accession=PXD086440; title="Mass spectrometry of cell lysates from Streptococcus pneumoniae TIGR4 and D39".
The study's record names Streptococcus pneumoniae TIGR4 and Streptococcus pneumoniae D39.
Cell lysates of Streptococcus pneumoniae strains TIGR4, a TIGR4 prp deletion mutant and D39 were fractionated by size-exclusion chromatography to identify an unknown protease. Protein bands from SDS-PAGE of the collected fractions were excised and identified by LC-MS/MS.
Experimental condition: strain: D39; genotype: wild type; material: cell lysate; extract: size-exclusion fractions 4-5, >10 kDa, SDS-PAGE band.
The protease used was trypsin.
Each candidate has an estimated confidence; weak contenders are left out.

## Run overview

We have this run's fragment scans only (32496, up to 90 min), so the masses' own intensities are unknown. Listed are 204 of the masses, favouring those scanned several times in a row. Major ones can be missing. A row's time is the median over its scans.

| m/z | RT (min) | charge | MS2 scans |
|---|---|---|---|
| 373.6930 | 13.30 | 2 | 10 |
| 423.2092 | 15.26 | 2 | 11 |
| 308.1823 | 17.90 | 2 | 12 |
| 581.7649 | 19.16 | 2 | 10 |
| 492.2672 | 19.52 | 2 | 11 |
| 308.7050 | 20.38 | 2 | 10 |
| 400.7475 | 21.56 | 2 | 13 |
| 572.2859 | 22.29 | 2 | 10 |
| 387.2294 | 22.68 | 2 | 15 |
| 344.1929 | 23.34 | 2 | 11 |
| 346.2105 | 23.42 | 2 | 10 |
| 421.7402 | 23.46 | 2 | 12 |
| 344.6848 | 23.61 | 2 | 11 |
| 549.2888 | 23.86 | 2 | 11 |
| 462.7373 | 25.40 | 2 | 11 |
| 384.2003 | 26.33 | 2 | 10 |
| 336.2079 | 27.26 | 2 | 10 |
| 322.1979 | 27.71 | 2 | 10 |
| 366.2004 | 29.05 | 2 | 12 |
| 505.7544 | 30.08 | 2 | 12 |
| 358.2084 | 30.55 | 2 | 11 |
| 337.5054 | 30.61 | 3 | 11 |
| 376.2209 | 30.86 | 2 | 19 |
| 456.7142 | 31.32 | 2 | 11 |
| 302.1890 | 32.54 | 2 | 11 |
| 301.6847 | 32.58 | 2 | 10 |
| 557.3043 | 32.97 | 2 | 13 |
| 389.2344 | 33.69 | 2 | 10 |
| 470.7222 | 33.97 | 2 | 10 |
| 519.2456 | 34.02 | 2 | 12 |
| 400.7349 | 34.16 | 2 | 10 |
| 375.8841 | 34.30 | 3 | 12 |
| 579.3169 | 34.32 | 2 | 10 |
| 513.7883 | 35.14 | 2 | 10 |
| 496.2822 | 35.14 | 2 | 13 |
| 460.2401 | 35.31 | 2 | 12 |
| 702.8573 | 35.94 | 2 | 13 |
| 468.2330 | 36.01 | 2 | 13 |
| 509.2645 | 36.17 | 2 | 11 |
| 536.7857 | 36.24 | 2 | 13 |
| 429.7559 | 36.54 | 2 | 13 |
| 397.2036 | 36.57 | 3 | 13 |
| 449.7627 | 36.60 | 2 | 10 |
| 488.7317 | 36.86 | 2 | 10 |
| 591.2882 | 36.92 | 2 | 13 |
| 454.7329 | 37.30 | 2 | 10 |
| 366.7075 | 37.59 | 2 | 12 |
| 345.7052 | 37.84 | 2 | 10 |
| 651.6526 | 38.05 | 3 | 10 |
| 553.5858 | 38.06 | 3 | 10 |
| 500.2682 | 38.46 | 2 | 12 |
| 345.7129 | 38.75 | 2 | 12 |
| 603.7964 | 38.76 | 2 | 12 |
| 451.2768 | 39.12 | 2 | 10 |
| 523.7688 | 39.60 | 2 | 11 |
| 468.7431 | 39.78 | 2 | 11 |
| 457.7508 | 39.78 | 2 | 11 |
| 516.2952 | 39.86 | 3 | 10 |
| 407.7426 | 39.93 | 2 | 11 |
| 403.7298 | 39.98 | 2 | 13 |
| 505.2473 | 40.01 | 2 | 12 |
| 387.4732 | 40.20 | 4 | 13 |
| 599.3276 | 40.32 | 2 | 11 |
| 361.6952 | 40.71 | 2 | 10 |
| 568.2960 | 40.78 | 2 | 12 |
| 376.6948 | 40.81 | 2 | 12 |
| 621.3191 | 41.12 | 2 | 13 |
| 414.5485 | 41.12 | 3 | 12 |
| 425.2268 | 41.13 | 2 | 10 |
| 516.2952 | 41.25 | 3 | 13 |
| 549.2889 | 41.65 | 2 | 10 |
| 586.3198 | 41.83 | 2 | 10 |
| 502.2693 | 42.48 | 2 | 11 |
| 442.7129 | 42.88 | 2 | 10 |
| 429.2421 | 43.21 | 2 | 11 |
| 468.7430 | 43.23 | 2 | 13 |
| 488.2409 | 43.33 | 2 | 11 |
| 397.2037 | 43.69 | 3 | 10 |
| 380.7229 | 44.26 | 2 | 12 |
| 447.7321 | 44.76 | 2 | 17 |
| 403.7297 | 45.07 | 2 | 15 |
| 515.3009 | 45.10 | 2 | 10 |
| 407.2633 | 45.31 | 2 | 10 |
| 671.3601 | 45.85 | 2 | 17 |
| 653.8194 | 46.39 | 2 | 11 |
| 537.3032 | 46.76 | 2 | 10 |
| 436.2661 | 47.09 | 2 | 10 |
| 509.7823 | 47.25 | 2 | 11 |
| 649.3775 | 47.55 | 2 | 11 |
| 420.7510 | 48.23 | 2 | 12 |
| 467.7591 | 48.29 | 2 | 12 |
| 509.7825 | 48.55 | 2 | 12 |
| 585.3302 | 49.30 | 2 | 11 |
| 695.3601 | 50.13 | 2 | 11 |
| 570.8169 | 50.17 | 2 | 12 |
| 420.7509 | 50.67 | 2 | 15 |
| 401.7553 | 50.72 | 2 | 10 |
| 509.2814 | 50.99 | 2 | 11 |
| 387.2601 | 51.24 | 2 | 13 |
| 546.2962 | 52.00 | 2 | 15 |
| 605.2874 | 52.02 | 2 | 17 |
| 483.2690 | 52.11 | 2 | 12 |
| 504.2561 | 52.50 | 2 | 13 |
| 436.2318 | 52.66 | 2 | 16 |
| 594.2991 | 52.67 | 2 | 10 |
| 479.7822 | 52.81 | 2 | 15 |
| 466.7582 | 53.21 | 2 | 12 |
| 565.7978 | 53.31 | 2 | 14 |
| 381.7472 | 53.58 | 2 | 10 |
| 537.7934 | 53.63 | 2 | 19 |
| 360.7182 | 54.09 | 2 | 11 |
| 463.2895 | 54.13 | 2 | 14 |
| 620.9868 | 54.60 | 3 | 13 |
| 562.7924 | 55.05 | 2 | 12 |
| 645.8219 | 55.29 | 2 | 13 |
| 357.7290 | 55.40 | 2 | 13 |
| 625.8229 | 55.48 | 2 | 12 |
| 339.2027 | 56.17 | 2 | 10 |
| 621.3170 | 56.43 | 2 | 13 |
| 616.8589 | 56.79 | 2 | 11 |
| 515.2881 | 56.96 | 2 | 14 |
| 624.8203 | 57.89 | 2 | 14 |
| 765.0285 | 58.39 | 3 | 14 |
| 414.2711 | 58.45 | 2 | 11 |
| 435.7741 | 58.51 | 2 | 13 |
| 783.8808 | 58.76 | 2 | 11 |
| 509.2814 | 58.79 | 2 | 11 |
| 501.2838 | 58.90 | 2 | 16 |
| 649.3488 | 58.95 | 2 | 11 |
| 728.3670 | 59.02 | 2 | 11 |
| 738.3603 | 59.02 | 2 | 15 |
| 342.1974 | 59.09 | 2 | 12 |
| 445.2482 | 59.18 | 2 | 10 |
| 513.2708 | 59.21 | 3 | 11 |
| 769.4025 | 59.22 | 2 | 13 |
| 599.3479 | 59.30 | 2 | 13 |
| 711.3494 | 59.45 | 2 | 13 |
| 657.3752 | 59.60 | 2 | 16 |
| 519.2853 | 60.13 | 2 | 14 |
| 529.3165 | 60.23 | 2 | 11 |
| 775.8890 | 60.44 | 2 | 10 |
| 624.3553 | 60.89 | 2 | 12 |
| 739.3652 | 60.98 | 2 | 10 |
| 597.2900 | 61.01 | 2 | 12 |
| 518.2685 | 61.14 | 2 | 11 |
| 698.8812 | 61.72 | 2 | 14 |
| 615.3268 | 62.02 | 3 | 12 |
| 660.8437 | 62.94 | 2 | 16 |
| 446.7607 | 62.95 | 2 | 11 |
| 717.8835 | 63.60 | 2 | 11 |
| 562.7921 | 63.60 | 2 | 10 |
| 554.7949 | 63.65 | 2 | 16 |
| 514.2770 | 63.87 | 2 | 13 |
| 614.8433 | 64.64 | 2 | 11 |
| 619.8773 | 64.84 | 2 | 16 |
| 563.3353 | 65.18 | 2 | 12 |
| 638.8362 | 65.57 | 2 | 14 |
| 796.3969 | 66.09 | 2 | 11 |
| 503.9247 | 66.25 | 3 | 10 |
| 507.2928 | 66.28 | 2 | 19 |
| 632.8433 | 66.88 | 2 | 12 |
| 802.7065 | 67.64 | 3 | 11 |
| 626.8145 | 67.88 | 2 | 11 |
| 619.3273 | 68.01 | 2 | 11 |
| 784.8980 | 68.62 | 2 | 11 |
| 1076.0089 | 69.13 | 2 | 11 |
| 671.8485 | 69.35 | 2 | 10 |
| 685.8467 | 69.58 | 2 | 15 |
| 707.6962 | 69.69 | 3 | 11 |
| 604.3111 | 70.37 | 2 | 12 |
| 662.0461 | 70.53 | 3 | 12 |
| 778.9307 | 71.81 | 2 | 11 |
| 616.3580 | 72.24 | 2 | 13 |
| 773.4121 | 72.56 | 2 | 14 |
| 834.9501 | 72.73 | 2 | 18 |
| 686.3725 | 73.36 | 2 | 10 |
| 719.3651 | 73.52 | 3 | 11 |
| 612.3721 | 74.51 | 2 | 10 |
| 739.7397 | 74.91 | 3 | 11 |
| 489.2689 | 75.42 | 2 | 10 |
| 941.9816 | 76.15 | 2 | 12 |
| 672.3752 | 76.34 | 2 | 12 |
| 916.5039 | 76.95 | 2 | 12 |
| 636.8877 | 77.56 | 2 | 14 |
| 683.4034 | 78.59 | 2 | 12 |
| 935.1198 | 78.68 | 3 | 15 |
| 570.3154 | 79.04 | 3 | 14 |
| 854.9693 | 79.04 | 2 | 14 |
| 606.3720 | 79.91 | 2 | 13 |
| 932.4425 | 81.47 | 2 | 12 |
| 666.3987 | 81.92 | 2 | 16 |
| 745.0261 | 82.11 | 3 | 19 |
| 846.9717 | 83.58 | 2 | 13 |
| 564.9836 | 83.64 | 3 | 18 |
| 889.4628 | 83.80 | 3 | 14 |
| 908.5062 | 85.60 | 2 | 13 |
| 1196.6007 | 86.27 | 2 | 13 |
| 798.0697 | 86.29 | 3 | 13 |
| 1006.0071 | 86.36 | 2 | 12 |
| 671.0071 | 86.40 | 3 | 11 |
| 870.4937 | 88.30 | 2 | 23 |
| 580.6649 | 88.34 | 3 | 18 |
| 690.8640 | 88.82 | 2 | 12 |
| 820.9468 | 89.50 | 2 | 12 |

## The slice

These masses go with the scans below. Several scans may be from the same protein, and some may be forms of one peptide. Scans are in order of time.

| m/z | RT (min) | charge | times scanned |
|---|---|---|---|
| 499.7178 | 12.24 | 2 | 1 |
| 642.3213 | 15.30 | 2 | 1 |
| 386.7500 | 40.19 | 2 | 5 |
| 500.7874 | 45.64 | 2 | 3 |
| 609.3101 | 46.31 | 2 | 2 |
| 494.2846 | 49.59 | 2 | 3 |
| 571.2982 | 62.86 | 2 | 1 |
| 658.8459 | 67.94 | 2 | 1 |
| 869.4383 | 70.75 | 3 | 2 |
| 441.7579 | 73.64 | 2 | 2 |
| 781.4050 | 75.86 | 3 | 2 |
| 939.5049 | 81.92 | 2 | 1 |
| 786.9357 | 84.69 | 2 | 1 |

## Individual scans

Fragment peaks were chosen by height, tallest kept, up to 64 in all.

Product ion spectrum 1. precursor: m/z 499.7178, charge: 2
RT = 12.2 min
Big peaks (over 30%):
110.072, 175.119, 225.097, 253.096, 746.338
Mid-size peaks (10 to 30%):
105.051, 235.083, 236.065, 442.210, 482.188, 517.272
Sequence: DHGGDENVR
Probability: 99%
Lower-ranked matches: -
Source protein: Peptidase, M20/M25/M40 family protein (SPD_0152, A0A0H2ZLI6)
Ions assigned: {"b2": 253.096, "a2": 225.097, "y7": 746.338, "H immonium": 110.072, "y1": 175.119, "y4": 517.272, "b2-H2O": 235.083, "y8++": 442.210}

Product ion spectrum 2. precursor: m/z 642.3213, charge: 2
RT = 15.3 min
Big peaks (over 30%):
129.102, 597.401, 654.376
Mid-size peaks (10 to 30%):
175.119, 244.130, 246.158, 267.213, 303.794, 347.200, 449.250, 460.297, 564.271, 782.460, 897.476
Sequence: GVDDDKGHITAR
Probability: 99%
Lower-ranked matches: -
Source protein: Peptidase, M20/M25/M40 family protein (SPD_0152, A0A0H2ZLI6)
Ions assigned: {"a2": 129.102, "y6": 654.376, "y10++": 564.271, "y1": 175.119, "y3": 347.200, "y8": 897.476, "y7": 782.460, "y4": 460.297, "y8++": 449.250, "y2": 246.158, "a3": 244.130}

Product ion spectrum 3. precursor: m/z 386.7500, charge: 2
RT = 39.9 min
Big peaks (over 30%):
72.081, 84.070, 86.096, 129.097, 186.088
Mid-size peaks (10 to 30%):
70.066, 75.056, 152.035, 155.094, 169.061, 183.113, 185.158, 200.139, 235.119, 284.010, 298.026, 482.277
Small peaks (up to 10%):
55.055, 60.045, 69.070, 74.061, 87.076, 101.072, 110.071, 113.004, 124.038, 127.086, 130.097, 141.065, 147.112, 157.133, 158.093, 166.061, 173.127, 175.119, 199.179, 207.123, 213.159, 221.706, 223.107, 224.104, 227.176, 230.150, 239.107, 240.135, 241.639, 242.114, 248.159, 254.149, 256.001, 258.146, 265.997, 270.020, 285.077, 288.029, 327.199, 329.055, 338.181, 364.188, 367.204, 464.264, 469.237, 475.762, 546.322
Sequence: none found

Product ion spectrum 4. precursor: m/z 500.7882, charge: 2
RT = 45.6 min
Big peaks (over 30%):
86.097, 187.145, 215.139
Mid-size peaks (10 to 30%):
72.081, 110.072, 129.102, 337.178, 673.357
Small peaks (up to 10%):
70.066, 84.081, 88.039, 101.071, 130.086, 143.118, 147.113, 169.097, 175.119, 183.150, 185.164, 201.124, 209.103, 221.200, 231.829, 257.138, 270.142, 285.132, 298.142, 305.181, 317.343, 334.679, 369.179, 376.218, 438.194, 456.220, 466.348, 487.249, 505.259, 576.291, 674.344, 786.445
Sequence: TILPAEASAK
Probability: 99%
Lower-ranked matches: -
Source protein: Peptidase, M20/M25/M40 family protein (SPD_0152, A0A0H2ZLI6)
Ions assigned: {"a2": 187.145, "b2": 215.139, "L/I immonium": 86.097, "y7": 673.357, "y7++": 337.178, "y1-H2O": 129.102, "y3": 305.181, "K-NH3 immonium": 84.081, "P immonium": 70.066, "int. PAEA": 369.179, "int. PA": 169.097, "y4": 376.218, "y6": 576.291, "y5": 505.259, "y1": 147.113, "y8": 786.445, "y1-NH3": 130.086, "y2-NH3": 201.124, "y5-H2O": 487.249}

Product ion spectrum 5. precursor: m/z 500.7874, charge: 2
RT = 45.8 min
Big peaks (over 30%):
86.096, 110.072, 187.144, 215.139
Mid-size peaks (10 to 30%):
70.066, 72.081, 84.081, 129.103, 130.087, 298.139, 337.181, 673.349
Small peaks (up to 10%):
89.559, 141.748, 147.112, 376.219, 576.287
Same precursor as scan 4 and at about the same time. Shared peaks include that scan's b2, y1, y4, y7 and y7++.
Sequence: TILPAEASAK
Probability: 90%
Lower-ranked matches: -
Source protein: Peptidase, M20/M25/M40 family protein (SPD_0152, A0A0H2ZLI6)
Ions assigned: {"a2": 187.144, "b2": 215.139, "L/I immonium": 86.096, "y1-H2O": 129.103, "P immonium": 70.066, "y7": 673.349, "y1-NH3": 130.087, "y7++": 337.181, "K-NH3 immonium": 84.081, "int. PAE": 298.139, "y1": 147.112, "y4": 376.219}

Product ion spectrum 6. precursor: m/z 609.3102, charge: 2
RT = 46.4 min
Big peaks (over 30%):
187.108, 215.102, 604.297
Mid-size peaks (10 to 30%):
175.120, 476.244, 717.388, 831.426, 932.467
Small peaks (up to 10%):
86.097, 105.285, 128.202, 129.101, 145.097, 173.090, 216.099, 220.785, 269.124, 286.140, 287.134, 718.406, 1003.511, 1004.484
Sequence: DVATNIQTAER
Probability: 99%
Lower-ranked matches: -
Source protein: Hydrolase, carbon-nitrogen family protein (SPD_0815, A0A0H2ZR25)
Ions assigned: {"a2": 187.108, "b2": 215.102, "y5": 604.297, "y1": 175.120, "y6": 717.388, "y4": 476.244, "y7": 831.426, "y8": 932.467, "y9": 1003.511, "y2-NH3": 287.134, "L/I immonium": 86.097, "int. TN": 216.099, "int. AT": 173.090, "b3": 286.140, "int. AT-CO": 145.097}

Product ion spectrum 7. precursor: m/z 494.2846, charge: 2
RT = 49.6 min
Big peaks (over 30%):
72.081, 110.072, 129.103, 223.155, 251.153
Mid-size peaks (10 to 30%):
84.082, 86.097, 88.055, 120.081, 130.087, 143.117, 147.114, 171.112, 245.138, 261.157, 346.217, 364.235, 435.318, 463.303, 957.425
Sequence: no peptide assigned

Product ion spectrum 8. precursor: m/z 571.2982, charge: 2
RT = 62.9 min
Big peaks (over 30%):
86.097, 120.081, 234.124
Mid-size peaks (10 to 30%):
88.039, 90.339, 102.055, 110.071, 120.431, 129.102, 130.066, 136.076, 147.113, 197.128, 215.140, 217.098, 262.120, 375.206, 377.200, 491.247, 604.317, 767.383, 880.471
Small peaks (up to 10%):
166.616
Sequence: NFLYLNTEK
Probability: 99%
Lower-ranked matches: -
Source protein: Oligopeptide ABC transporter,oligopeptide-binding protein (SPD_1170, A0A0H2ZM44)
Ions assigned: {"a2": 234.124, "F immonium": 120.081, "L/I immonium": 86.097, "y6": 767.383, "b2": 262.120, "Y immonium": 136.076, "y4": 491.247, "y3": 377.200, "y7": 880.471, "y1": 147.113, "E immonium": 102.055, "b3": 375.206, "y1-H2O": 129.102}

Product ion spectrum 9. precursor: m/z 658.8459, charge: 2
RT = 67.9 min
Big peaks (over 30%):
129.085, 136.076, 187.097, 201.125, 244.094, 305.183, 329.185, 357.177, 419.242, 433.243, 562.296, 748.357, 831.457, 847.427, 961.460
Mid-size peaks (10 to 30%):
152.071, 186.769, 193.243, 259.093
Sequence: GADLLVWEQGTK
Probability: 99%
Lower-ranked matches: -
Source protein: Peptidase, M20/M25/M40 family protein (SPD_0152, A0A0H2ZLI6)
Ions assigned: {"b3": 244.094, "y6": 748.357, "y7": 847.427, "b4": 357.177, "a4": 329.185, "y3": 305.183, "y4": 433.243}

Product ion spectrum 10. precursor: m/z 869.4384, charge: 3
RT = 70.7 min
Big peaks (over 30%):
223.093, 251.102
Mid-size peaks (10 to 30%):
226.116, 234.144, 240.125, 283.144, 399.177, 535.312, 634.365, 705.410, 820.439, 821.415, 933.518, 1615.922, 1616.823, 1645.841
Sequence: SYFYSTNKPQEISQLDAVSTLSK
Probability: 90%
Lower-ranked matches: -
Source protein: Oligopeptide ABC transporter,oligopeptide-binding protein (SPD_1170, A0A0H2ZM44)
Ions assigned: {"b2": 251.102, "y9": 933.518, "y5": 535.312, "y2": 234.144, "y8": 820.439, "int. PQ": 226.116, "y7": 705.410}

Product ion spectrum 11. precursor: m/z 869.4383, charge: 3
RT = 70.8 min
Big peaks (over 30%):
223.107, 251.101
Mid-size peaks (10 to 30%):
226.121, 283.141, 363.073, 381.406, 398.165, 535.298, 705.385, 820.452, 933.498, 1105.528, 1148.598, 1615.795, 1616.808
The same precursor as scan 10 and at about the same time. Shared peaks include scan 10's b2, y5, y8 and y9.
Sequence: SYFYSTNKPQEISQLDAVSTLSK
Probability: 60%
Lower-ranked matches: -
Source protein: Oligopeptide ABC transporter,oligopeptide-binding protein (SPD_1170, A0A0H2ZM44), if the peptide is right
Ions assigned: {"a2": 223.107, "b2": 251.101, "b3": 398.165, "y9": 933.498, "y5": 535.298, "y11": 1148.598, "y8": 820.452}

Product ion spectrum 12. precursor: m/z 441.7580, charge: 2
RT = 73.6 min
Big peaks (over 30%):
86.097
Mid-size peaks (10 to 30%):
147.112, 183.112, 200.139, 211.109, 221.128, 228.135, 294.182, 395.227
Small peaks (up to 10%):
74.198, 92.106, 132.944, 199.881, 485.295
Sequence: LNLFTFK
Probability: 95%
Lower-ranked matches: -
Source protein: Oligopeptide ABC transporter,oligopeptide-binding protein (SPD_1170, A0A0H2ZM44)
Ions assigned: {"L/I immonium": 86.097, "b2": 228.135, "y2": 294.182, "b2-NH3": 211.109, "y1": 147.112, "a2": 200.139, "y3": 395.227}

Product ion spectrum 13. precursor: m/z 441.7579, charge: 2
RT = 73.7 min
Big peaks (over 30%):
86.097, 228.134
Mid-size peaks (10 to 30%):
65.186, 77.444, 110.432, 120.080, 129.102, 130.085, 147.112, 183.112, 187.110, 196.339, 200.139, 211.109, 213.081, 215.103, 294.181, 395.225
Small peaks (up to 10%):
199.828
The same precursor as scan 12 and at about the same time. Shared peaks include scan 12's b2, y1, y2 and y3.
Sequence: LNLFTFK
Probability: 95%
Lower-ranked matches: -
Source protein: Oligopeptide ABC transporter,oligopeptide-binding protein (SPD_1170, A0A0H2ZM44)
Ions assigned: {"L/I immonium": 86.097, "b2": 228.134, "a2": 200.139, "F immonium": 120.080, "y2": 294.181, "y1": 147.112, "y1-H2O": 129.102, "y3": 395.225, "y1-NH3": 130.085, "b2-NH3": 211.109}

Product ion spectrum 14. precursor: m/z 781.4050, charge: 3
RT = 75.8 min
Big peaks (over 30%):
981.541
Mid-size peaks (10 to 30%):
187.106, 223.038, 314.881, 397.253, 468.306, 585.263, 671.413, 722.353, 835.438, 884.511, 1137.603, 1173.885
Sequence: SVFSGIADVNNTGVPSSLEAHLK
Probability: 60%
Lower-ranked matches: -
Source protein: Oligopeptide ABC transporter,oligopeptide-binding protein (SPD_1170, A0A0H2ZM44), if the peptide is right
Ions assigned: {"y9": 981.541, "b2": 187.106, "y3": 397.253}

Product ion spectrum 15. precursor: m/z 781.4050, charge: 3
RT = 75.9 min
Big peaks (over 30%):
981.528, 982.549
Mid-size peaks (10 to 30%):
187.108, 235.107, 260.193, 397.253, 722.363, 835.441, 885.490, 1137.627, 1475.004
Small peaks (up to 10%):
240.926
Sequence: SVFSGIADVNNTGVPSSLEAHLK
Probability: 60%
Lower-ranked matches: -
Source protein: Oligopeptide ABC transporter,oligopeptide-binding protein (SPD_1170, A0A0H2ZM44), if the peptide is right
Ions assigned: {"y9": 981.528, "b2": 187.108, "y11": 1137.627, "y2": 260.193, "y3": 397.253, "int. FS": 235.107}

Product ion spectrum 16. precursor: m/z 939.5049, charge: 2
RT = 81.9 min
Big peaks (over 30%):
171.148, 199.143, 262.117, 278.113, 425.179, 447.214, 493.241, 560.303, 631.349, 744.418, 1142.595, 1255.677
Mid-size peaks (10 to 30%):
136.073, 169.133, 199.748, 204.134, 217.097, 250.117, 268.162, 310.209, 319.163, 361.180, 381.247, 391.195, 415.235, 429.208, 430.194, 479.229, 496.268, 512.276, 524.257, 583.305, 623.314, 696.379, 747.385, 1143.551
Sequence: VVFNYISDPVLALQDGK
Probability: 99%
Lower-ranked matches: -
Source protein: Oligopeptide ABC transporter,oligopeptide-binding protein (SPD_1170, A0A0H2ZM44)
Ions assigned: {"int. FN": 262.117, "y6": 631.349, "y5": 560.303, "a2": 171.148, "b2": 199.143, "y11": 1142.595, "int. FNY": 425.179, "y7": 744.418, "y12": 1255.677, "y4": 447.214, "int. NY": 278.113, "y3": 319.163, "y2": 204.134, "int. PVL": 310.209, "int. PVLA": 381.247, "y4-NH3": 430.194, "b5": 623.314, "Y immonium": 136.073, "int. NY-CO": 250.117, "int. NYI": 391.195, "y4-H2O": 429.208}

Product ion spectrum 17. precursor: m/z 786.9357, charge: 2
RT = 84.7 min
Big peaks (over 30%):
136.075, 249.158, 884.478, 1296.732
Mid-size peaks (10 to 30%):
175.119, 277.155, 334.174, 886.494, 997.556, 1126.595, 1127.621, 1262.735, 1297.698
Sequence: IYGLELPLLQEER
Probability: 99%
Lower-ranked matches: -
Source protein: Peptidase, M20/M25/M40 family protein (SPD_0152, A0A0H2ZLI6)
Ions assigned: {"y7": 884.478, "a2": 249.158, "Y immonium": 136.075, "y11": 1296.732, "y8": 997.556, "y9": 1126.595, "b3": 334.174, "b2": 277.155, "y1": 175.119}

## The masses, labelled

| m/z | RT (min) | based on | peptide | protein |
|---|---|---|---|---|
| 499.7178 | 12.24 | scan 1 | DHGGDENVR | Peptidase, M20/M25/M40 family protein (A0A0H2ZLI6) |
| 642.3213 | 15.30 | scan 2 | GVDDDKGHITAR | Peptidase, M20/M25/M40 family protein (A0A0H2ZLI6) |
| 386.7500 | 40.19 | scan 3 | no label | - |
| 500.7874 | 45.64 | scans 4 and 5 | TILPAEASAK | Peptidase, M20/M25/M40 family protein (A0A0H2ZLI6) |
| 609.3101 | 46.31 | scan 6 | DVATNIQTAER | Hydrolase, carbon-nitrogen family protein (A0A0H2ZR25) |
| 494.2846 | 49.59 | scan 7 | no label | - |
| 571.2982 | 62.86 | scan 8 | NFLYLNTEK | Oligopeptide ABC transporter,oligopeptide-binding protein (A0A0H2ZM44) |
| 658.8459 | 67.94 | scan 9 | GADLLVWEQGTK | Peptidase, M20/M25/M40 family protein (A0A0H2ZLI6) |
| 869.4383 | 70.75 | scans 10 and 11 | SYFYSTNKPQEISQLDAVSTLSK | Oligopeptide ABC transporter,oligopeptide-binding protein (A0A0H2ZM44) |
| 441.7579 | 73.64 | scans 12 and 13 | LNLFTFK | Oligopeptide ABC transporter,oligopeptide-binding protein (A0A0H2ZM44) |
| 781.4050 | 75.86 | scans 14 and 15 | SVFSGIADVNNTGVPSSLEAHLK (uncertain) | Oligopeptide ABC transporter,oligopeptide-binding protein (A0A0H2ZM44), if the peptide is right |
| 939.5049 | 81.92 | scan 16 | VVFNYISDPVLALQDGK | Oligopeptide ABC transporter,oligopeptide-binding protein (A0A0H2ZM44) |
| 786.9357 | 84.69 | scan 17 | IYGLELPLLQEER | Peptidase, M20/M25/M40 family protein (A0A0H2ZLI6) |

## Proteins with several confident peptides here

- Scans 1, 2, 4, 5, 9 and 17: 5 peptides of Peptidase, M20/M25/M40 family protein (SPD_0152, A0A0H2ZLI6). These scans cover residues 120-131, 177-188, 280-292, 321-330 and 430-438 of its 457 residues.
- Scans 8, 10, 12, 13 and 16: 4 peptides of Oligopeptide ABC transporter,oligopeptide-binding protein (SPD_1170, A0A0H2ZM44). These scans cover residues 248-287 and 501-516 of its 542 residues. Scans 11, 14 and 15 may belong here too.